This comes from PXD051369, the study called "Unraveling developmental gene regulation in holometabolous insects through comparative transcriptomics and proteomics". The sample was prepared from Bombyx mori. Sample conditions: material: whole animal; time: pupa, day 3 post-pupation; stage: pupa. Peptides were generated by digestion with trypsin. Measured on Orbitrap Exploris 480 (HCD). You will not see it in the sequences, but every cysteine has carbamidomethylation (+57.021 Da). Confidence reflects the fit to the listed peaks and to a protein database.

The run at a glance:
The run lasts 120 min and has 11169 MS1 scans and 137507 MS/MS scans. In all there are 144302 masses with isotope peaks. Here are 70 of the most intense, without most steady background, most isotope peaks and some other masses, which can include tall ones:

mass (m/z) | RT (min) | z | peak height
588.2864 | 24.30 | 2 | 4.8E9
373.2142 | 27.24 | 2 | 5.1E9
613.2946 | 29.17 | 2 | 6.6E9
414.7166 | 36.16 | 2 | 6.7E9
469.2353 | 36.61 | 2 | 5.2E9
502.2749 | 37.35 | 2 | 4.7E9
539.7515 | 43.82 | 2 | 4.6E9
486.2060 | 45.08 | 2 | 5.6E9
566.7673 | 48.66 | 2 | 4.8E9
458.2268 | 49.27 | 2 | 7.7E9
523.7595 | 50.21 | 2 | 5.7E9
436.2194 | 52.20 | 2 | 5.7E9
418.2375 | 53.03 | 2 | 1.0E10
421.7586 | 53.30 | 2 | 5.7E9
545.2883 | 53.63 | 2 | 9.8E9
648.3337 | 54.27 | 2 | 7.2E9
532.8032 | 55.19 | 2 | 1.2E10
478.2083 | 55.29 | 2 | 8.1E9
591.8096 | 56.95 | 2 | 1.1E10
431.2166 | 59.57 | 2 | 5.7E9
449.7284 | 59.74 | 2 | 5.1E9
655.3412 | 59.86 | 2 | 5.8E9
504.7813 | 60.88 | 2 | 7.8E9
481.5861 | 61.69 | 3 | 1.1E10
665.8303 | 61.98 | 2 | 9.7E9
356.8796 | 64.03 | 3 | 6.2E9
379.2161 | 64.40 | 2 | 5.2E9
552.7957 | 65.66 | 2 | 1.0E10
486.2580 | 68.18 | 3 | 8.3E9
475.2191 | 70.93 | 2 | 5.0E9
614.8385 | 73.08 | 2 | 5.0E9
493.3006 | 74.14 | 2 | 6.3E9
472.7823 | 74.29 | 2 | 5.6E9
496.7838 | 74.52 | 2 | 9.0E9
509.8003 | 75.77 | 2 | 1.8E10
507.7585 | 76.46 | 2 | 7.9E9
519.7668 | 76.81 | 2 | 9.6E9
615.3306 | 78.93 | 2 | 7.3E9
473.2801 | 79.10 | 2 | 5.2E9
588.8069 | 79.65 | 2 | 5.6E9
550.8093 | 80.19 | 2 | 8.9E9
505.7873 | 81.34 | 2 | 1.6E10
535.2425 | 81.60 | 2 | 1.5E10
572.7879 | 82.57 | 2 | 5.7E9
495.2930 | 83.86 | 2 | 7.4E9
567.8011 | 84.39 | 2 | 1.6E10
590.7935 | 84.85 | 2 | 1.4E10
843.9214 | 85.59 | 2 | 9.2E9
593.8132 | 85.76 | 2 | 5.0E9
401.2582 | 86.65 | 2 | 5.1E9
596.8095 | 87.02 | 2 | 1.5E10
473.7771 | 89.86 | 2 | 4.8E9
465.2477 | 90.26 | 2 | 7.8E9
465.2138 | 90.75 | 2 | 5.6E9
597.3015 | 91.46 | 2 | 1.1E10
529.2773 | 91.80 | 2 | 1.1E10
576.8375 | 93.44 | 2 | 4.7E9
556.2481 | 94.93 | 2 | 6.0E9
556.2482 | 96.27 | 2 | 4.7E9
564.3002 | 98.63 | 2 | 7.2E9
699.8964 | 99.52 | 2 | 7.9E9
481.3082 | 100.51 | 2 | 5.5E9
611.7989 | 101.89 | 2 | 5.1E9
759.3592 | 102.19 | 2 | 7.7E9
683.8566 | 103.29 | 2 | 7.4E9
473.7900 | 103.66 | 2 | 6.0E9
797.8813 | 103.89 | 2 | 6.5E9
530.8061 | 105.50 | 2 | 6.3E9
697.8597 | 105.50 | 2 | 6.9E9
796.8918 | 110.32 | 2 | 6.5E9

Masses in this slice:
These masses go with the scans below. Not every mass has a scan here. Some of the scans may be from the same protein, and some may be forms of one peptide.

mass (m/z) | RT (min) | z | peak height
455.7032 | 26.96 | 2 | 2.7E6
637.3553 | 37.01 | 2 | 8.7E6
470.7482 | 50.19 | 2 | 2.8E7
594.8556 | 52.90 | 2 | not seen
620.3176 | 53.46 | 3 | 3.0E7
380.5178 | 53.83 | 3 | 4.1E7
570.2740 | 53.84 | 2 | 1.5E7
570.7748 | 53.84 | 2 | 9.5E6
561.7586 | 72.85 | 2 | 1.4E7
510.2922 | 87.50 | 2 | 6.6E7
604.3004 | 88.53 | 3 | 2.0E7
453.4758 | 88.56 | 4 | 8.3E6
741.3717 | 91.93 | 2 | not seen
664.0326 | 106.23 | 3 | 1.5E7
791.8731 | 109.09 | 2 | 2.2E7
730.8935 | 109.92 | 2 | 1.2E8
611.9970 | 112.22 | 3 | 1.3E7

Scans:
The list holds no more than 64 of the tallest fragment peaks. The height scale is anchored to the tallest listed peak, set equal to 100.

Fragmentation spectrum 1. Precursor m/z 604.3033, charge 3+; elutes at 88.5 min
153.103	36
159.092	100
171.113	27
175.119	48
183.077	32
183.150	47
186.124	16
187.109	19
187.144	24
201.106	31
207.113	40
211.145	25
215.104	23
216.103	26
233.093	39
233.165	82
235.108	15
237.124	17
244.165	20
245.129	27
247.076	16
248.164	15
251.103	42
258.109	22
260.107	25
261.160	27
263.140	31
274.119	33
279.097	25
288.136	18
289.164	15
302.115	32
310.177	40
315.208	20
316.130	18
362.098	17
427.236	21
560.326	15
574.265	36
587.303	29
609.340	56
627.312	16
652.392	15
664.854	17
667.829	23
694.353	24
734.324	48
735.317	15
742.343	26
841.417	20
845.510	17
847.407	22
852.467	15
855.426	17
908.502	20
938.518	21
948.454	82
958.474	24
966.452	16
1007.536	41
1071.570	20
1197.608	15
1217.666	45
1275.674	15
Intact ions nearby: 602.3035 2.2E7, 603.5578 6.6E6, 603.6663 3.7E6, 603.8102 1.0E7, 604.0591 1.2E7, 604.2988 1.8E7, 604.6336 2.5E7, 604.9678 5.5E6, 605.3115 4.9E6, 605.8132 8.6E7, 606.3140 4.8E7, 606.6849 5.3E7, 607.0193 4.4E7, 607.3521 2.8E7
Explained peaks:
159.092  imm(W)
251.103  a(2)
279.097  b(2)
310.177  y(2)
560.326  y(4)
609.340  y(10)++
664.854  y(11)-H2O++
742.343  b(12)-H2O++
1007.536  y(8)
1217.666  y(10)
Candidates, best first:
#1 YDWEPLGDKFHLYK: fairly high, 90%
From: Sorting nexin (101740506, A0A8R2G958)

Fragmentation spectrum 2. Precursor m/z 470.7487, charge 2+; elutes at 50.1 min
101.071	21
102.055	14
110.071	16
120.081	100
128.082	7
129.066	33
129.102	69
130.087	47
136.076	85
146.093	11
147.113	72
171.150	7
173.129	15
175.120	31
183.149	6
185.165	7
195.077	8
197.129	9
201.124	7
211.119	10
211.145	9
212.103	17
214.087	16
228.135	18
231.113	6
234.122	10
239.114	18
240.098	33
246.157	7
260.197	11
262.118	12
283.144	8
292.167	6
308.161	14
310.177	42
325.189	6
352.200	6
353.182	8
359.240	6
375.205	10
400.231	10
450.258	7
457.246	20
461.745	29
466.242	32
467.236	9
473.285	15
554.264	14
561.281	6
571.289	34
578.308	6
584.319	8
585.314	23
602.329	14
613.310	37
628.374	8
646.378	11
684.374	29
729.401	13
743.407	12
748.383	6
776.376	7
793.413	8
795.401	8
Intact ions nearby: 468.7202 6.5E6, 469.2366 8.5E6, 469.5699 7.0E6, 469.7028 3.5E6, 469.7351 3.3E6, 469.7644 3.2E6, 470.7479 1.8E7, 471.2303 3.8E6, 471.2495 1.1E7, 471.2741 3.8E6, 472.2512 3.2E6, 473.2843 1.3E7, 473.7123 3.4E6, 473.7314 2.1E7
Explained peaks:
101.071  a(1)
120.081  imm(F)
129.102  y(1)-H2O
130.087  y(1)-NH3
136.076  imm(Y)
147.113  y(1)
228.135  IN internal
234.122  NF-CO internal
239.114  b(2)-H2O
240.098  b(2)-NH3
262.118  NF internal
292.167  y(2)-H2O
310.177  y(2)
352.200  b(3)-H2O
353.182  b(3)-NH3
375.205  INF internal
457.246  y(3)
461.745  precursor-H2O++
466.242  b(4)-H2O
554.264  y(4)-NH3
571.289  y(4)
613.310  b(5)-H2O
684.374  y(5)
776.376  b(6)-H2O
795.401  y(6)-NH3
Candidates, best first:
#1 QQINFYK: high, 99%
From: Sorting nexin (101740506, A0A8R2G958)

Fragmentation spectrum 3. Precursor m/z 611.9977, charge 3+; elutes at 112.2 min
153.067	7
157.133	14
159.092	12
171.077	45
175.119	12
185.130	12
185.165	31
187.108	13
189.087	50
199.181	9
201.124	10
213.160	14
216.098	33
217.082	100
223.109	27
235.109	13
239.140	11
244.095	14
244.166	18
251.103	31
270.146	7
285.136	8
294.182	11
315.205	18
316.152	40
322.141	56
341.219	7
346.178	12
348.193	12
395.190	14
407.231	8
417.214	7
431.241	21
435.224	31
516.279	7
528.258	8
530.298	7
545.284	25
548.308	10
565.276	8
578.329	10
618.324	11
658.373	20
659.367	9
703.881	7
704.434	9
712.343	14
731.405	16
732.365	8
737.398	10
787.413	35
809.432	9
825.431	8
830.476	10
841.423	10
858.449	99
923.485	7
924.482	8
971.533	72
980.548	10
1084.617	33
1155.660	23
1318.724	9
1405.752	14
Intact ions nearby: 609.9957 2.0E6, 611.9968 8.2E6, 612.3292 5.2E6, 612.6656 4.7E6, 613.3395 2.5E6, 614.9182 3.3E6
Explained peaks:
157.133  AL-CO internal
185.130  AL internal
185.165  VI-CO internal
189.087  a(2)
201.124  IS internal
213.160  VI internal
217.082  b(2)
223.109  SY-CO internal
235.109  YA internal
251.103  SY internal
285.136  HF internal
294.182  y(2)
316.152  b(3)
322.141  SYA internal
348.193  YAL internal
431.241  y(3)
435.224  ISYA internal
528.258  y(4)-NH3
545.284  y(4)
578.329  y(10)++
658.373  y(5)
732.365  b(7)-H2O
787.413  y(6)
841.423  y(7)-NH3
858.449  y(7)
971.533  y(8)
1084.617  y(9)
1155.660  y(10)
1318.724  y(11)
1405.752  y(12)
Candidates, best first:
#1 TDVISYALLAEINHFK: high, 99%
From: Sorting nexin (101740506, A0A8R2G958)

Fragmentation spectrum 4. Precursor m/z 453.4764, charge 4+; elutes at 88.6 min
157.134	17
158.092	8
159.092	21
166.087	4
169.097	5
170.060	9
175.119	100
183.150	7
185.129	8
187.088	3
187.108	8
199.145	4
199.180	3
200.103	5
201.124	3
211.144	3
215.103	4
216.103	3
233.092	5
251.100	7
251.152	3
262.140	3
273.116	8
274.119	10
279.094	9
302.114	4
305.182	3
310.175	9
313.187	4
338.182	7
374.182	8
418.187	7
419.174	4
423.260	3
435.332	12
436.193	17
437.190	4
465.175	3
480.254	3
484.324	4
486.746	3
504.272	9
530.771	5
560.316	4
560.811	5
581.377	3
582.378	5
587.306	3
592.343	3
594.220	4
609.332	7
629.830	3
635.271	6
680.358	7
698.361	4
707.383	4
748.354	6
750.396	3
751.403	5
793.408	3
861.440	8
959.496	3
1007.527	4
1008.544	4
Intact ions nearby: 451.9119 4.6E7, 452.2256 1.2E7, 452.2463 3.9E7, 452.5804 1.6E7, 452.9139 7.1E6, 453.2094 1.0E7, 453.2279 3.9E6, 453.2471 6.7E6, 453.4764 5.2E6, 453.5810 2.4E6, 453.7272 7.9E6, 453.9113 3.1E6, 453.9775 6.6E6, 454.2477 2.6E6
Same neutral mass as scan 1, at another charge and at about the same time. The peaks in common include scan 1's b(2), y(2), y(4), y(8) and y(10)++.
Explained peaks:
159.092  imm(W)
251.100  a(2)
279.094  b(2)
310.175  y(2)
423.260  y(3)
465.175  b(3)
504.272  y(8)++
560.316  y(4)
560.811  y(9)++
594.220  b(4)
609.332  y(10)++
707.383  y(5)
1007.527  y(8)
Candidates, best first:
#1 YDWEPLGDKFHLYK: high, 99%
From: Sorting nexin (101740506, A0A8R2G958)

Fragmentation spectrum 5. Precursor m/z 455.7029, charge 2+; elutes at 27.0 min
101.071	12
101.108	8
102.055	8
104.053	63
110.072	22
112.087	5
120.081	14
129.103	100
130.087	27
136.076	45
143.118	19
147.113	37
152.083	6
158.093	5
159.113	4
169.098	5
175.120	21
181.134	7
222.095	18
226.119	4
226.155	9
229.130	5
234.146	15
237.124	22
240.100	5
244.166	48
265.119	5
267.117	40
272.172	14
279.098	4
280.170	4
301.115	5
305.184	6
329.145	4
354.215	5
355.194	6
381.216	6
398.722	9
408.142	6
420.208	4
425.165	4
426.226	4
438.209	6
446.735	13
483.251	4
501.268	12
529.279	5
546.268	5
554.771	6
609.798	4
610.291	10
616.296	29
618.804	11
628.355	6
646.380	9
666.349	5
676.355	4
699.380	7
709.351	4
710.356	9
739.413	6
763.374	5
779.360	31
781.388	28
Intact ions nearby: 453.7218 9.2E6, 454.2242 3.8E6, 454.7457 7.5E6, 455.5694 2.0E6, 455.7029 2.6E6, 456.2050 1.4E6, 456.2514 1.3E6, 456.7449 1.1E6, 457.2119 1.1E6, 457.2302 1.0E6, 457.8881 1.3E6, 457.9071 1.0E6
Explained peaks:
101.071  imm(Q)
101.108  imm(K)
102.055  imm(E)
104.053  imm(M)
129.103  y(1)-H2O
130.087  y(1)-NH3
136.076  imm(Y)
147.113  y(1)
226.155  y(2)-H2O
244.166  y(2)
267.117  a(2)
354.215  y(3)-H2O
355.194  y(3)-NH3
408.142  YDE internal
501.268  y(4)
616.296  y(5)
779.360  y(6)
Candidates, best first:
#1 MYDEQPK: high, 99%
From: Sorting nexin (101740506, A0A8R2G958)

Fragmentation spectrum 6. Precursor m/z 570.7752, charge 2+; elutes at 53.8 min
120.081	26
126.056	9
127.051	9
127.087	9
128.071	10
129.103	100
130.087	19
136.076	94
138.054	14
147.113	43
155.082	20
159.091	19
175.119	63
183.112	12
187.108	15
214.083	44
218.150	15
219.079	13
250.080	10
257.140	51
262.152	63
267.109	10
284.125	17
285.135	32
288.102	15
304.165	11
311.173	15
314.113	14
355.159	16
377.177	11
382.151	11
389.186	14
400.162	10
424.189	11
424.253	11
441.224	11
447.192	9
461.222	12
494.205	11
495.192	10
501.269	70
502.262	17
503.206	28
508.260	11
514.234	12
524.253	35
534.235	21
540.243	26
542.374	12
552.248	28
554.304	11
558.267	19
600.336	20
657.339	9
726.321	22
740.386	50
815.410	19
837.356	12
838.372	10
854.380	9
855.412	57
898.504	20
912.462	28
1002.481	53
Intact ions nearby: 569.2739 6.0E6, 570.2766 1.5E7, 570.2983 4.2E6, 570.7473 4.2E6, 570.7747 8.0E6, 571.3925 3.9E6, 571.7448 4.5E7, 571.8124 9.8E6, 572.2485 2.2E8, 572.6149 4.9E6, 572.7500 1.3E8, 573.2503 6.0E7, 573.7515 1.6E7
Explained peaks:
120.081  imm(F)
159.091  imm(W)
175.119  y(1)
257.140  a(2)
285.135  b(2)
304.165  y(2)
382.151  b(3)-H2O
400.162  b(3)
441.224  y(3)
554.304  y(4)
740.386  y(5)
855.412  y(6)
1002.481  y(7)
Candidates, best first:
#1 HFDWLHER via the M+1 peak: high, 99%
From: Sorting nexin (101740506, A0A8R2G958)

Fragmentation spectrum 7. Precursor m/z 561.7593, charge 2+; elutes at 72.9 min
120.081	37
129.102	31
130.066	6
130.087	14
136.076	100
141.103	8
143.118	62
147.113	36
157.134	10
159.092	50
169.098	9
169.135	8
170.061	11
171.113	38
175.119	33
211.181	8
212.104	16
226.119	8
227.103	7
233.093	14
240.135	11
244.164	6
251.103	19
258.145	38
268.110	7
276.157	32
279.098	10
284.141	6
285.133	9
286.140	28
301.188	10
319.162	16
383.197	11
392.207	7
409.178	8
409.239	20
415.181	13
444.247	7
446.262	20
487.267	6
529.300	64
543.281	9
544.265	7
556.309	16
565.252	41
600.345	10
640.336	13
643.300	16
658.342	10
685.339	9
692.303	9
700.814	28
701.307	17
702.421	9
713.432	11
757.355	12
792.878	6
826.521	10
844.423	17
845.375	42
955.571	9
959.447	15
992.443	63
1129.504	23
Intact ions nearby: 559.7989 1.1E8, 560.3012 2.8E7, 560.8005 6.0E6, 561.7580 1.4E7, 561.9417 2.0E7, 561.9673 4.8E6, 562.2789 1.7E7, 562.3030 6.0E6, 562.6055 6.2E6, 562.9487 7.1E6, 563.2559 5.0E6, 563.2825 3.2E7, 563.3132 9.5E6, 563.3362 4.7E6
Explained peaks:
129.102  y(1)-H2O
130.087  y(1)-NH3
136.076  imm(Y)
147.113  y(1)
159.092  imm(W)
251.103  a(2)
279.098  b(2)
286.140  LGD internal
319.162  y(3)
529.300  y(5)
640.336  y(6)-H2O
658.342  y(6)
844.423  y(7)
959.447  y(8)
Candidates, best first:
#1 YDWEPLGDK: high, 99%
From: Sorting nexin (101740506, A0A8R2G958)

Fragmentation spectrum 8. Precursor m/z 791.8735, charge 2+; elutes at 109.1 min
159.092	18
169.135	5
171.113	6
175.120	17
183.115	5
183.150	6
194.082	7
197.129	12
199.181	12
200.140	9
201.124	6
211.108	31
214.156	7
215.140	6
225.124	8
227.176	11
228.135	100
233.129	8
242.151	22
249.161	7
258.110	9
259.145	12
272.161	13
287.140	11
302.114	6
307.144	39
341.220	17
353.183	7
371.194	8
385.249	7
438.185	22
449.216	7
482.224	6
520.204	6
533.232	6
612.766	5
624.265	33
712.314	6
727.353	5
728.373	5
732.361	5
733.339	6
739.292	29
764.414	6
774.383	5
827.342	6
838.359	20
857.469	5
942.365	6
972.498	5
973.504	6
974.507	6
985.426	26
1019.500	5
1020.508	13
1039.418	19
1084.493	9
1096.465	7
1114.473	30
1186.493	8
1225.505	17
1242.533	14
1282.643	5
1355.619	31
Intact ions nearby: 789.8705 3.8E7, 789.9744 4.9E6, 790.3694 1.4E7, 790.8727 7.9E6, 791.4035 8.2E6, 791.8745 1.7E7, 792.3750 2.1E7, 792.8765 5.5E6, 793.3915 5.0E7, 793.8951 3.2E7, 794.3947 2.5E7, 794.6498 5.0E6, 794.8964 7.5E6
Explained peaks:
159.092  imm(W)
200.140  a(2)
211.108  b(2)-NH3
214.156  QL-CO internal
228.135  b(2)
242.151  QL internal
258.110  QE internal
302.114  DW internal
307.144  y(2)
341.220  b(3)
353.183  LQE-H2O internal
371.194  LQE internal
438.185  y(3)
612.766  y(9)-H2O++
624.265  y(4)
733.339  y(11)-H2O++
739.292  y(5)
838.359  y(6)
985.426  y(7)
1096.465  y(8)-H2O
1114.473  y(8)
1225.505  y(9)-NH3
1242.533  y(9)
1355.619  y(10)
Candidates, best first:
#1 VQLQEFVDWMCK: high, 99%
From: Sorting nexin (101740506, A0A8R2G958)

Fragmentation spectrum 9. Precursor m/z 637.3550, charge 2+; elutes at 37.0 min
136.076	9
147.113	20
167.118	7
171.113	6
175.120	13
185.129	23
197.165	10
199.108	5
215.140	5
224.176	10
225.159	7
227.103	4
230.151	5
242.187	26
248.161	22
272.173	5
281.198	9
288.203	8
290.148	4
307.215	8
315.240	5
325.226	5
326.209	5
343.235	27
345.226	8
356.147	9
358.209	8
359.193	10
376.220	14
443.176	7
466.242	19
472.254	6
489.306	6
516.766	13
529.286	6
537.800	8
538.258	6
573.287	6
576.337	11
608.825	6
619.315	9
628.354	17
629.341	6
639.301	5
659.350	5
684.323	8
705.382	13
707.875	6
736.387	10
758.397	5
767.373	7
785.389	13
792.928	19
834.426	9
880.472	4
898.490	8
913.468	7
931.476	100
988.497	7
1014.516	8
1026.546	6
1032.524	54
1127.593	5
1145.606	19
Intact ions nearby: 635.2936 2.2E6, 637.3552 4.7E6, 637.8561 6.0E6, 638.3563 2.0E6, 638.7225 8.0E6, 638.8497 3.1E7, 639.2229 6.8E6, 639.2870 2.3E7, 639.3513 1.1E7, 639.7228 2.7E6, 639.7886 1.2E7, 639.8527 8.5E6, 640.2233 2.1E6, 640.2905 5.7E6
Explained peaks:
147.113  y(1)
171.113  TP-CO internal
199.108  TP internal
215.140  LT internal
224.176  b(2)-H2O
225.159  b(2)-NH3
227.103  PE internal
230.151  y(2)-H2O
242.187  b(2)
248.161  y(2)
315.240  a(3)
325.226  b(3)-H2O
326.209  b(3)-NH3
343.235  b(3)
356.147  PEE internal
358.209  y(3)-H2O
359.193  y(3)-NH3
376.220  y(3)
443.176  PEES internal
466.242  y(8)++
489.306  y(4)
516.766  y(9)++
576.337  y(5)
628.354  precursor-H2O++
684.323  PEESIQ internal
705.382  y(6)
834.426  y(7)
880.472  b(8)-H2O
898.490  b(8)
913.468  y(8)-H2O
931.476  y(8)
1014.516  y(9)-H2O
1026.546  b(9)
1032.524  y(9)
1127.593  b(10)
1145.606  y(10)
Candidates, best first:
#1 KLTPEESIQTK: high, 99%
From: Sorting nexin (101740506, A0A8R2G958)

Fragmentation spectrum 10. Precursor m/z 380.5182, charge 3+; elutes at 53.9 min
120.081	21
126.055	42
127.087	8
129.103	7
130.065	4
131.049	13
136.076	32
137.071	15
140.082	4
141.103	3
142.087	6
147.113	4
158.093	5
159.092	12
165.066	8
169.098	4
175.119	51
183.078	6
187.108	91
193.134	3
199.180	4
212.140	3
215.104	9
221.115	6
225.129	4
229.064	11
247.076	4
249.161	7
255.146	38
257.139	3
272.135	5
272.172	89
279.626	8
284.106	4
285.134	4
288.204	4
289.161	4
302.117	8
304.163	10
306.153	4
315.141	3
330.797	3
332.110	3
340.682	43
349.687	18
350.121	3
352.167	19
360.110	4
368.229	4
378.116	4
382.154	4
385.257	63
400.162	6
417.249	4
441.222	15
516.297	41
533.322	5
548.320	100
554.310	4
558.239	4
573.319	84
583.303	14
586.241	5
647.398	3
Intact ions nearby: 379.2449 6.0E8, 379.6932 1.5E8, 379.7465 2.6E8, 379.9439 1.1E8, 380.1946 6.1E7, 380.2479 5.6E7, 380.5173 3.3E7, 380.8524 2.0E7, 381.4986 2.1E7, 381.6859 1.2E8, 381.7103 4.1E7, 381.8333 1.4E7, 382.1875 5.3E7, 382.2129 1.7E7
Explained peaks:
120.081  imm(F)
158.093  y(1)-NH3
159.092  imm(W)
175.119  y(1)
221.115  y(3)++
257.139  a(2)
285.134  b(2)
304.163  y(2)
382.154  b(3)-H2O
400.162  b(3)
441.222  y(3)
554.310  y(4)
586.241  b(4)
Candidates, best first:
#1 HFDWLHER: fairly high, 90%
From: Sorting nexin (101740506, A0A8R2G958)

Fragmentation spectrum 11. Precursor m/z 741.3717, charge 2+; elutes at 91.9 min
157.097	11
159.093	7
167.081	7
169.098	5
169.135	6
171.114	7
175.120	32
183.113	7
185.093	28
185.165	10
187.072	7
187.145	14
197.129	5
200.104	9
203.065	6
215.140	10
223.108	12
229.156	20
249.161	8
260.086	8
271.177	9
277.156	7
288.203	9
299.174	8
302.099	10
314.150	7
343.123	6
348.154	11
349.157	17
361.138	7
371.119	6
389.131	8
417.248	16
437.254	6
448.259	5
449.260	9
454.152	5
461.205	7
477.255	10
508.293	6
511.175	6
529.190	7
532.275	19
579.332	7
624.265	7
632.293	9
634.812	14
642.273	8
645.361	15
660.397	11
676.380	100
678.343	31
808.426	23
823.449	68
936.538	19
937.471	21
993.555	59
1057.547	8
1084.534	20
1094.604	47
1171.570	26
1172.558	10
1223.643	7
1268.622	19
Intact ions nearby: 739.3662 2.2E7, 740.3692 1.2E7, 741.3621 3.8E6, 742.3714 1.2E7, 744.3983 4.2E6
Explained peaks:
175.120  y(1)
371.119  b(4)-NH3
437.254  y(3)
508.293  y(4)
529.190  b(6)-NH3
579.332  y(5)
642.273  b(7)-NH3
676.380  y(6)
823.449  y(7)
936.538  y(8)
993.555  y(9)
1094.604  y(10)
1223.643  y(11)
Candidates, best first:
#1 SNGETGLFPAAYVR: high, 98%
From: Sorting nexin (101740506, A0A8R2G958)

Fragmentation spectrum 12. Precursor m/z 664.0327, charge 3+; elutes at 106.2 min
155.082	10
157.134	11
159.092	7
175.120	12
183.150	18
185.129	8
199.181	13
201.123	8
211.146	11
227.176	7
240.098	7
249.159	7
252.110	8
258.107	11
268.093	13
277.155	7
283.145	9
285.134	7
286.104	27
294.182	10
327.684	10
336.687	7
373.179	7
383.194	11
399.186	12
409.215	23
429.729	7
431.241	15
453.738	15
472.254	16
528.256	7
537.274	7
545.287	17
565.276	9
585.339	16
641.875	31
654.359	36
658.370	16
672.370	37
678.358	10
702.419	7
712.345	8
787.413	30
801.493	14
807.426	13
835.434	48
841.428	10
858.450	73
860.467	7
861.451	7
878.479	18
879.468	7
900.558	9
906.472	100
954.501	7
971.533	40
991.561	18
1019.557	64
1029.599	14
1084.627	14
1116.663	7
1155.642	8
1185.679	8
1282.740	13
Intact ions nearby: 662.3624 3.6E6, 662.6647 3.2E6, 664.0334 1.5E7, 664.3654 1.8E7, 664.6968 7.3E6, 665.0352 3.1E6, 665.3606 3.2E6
Against scan 3, this peptide measures about 156.11 Da heavier. The peaks in common include scan 3's y(2), y(3), y(4), y(5), y(6), y(7), y(8) and y(9). Shifted by that mass: that scan's b(3) to 472.254 (b(4) here).
Explained peaks:
157.134  AL-CO internal
185.129  AL internal
199.181  LL-CO internal
201.123  IS internal
227.176  LL internal
252.110  NH internal
277.155  y(2)-NH3
285.134  HF internal
294.182  y(2)
327.684  b(6)-H2O++
336.687  b(6)++
409.215  b(7)-H2O++
429.729  y(7)++
431.241  y(3)
453.738  b(8)++
472.254  b(4)
528.256  y(4)-NH3
545.287  y(4)
585.339  b(5)
654.359  b(6)-H2O
658.370  y(5)
672.370  b(6)
787.413  y(6)
835.434  b(7)
841.428  y(7)-NH3
858.450  y(7)
878.479  a(8)
906.472  b(8)
954.501  y(8)-NH3
971.533  y(8)
991.561  a(9)
1019.557  b(9)
1084.627  y(9)
Candidates, best first:
#1 RTDVISYALLAEINHFK: high, 99%
From: Sorting nexin (101740506, A0A8R2G958)

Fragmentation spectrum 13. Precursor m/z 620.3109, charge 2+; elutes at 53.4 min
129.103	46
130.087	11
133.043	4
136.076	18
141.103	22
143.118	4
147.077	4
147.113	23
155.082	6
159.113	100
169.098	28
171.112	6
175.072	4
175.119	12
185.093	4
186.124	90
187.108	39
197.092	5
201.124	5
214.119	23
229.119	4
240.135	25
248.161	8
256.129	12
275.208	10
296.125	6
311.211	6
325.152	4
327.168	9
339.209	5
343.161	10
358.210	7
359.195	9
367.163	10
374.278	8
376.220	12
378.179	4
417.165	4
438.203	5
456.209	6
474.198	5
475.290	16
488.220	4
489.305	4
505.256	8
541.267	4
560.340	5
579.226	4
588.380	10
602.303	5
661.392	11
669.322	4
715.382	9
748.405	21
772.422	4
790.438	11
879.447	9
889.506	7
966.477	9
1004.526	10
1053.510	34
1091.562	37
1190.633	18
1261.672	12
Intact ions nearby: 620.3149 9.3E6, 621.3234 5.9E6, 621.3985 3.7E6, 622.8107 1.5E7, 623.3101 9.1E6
Explained peaks:
129.103  y(1)-H2O
130.087  y(1)-NH3
133.043  imm(C(cam))
147.077  SS-CO internal
147.113  y(1)
159.113  a(2)
169.098  b(2)-H2O
175.072  SS internal
187.108  b(2)
248.161  y(2)
256.129  b(3)-H2O
343.161  b(4)-H2O
358.210  y(3)-H2O
359.195  y(3)-NH3
376.220  y(3)
475.290  y(4)
748.405  y(6)
879.447  y(7)
966.477  y(8)
1053.510  y(9)
Candidates, best first:
#1 SVSSMCIVQTK: high, 99%
From: Sorting nexin (101740506, A0A8R2G958)
Looks chimeric with: NVESPAAVSDVETADVKK [z=3] - b(2) 214.119, y(2) 275.208, y(3) 374.278, y(4) 489.305, y(5) 560.340, y(6) 661.392, b(7) 669.322, y(7) 790.438, y(8) 889.506, y(9) 1004.526, y(10) 1091.562, y(11) 1190.633, y(12) 1261.672

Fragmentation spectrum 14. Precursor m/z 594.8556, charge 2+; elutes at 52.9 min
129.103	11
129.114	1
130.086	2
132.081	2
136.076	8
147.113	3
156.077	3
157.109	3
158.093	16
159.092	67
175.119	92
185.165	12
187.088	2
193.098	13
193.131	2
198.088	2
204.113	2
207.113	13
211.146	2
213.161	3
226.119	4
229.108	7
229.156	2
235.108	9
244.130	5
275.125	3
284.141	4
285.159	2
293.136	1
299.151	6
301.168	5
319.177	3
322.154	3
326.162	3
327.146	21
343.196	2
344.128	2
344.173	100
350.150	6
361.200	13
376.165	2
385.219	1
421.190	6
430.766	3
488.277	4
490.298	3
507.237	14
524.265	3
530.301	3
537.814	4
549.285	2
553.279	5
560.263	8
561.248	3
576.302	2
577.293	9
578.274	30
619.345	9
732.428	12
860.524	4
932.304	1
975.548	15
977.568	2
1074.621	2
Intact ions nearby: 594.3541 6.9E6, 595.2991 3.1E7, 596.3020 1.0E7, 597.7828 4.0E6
Explained peaks:
129.114  imm(R)
157.109  y(1)-H2O
158.093  y(1)-NH3
175.119  y(1)
185.165  a(2)
213.161  b(2)
301.168  y(5)-H2O++
430.766  y(7)++
488.277  y(8)++
490.298  y(4)
537.814  y(9)++
619.345  y(5)
732.428  y(6)
860.524  y(7)
975.548  y(8)
1074.621  y(9)
Candidates, best first:
#1 IVDKLETTLR via the M+1 peak: high, 99%
From: Sorting nexin (101740506, A0A8R2G958)

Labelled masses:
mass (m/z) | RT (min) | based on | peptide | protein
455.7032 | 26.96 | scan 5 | MYDEQPK | Sorting nexin (A0A8R2G958)
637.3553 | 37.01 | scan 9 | KLTPEESIQTK | Sorting nexin (A0A8R2G958)
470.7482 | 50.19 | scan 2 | QQINFYK | Sorting nexin (A0A8R2G958)
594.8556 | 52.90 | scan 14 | IVDKLETTLR via the M+1 peak | Sorting nexin (A0A8R2G958)
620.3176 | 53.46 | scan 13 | SVSSMCIVQTK | Sorting nexin (A0A8R2G958)
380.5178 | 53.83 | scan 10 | HFDWLHER | Sorting nexin (A0A8R2G958)
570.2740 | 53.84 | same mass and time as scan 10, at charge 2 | HFDWLHER | Sorting nexin (A0A8R2G958)
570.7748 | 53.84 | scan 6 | HFDWLHER via the M+1 peak | Sorting nexin (A0A8R2G958)
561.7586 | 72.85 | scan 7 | YDWEPLGDK | Sorting nexin (A0A8R2G958)
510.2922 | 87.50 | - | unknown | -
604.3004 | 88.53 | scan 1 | YDWEPLGDKFHLYK | Sorting nexin (A0A8R2G958)
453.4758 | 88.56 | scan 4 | YDWEPLGDKFHLYK | Sorting nexin (A0A8R2G958)
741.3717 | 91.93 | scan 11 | SNGETGLFPAAYVR | Sorting nexin (A0A8R2G958)
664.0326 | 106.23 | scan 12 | RTDVISYALLAEINHFK | Sorting nexin (A0A8R2G958)
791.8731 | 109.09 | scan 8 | VQLQEFVDWMCK | Sorting nexin (A0A8R2G958)
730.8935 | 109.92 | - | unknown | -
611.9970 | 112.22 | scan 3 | TDVISYALLAEINHFK | Sorting nexin (A0A8R2G958)

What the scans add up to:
- Scans 1, 2, 3, 4, 5, 6, 7, 8, 9, 10, 11, 12, 13 and 14: 12 peptides of Sorting nexin (101740506, A0A8R2G958). These scans cover residues 45-69, 252-259, 291-302, 377-387, 441-461, 504-520, 537-543 and 545-554 of its 558 residues.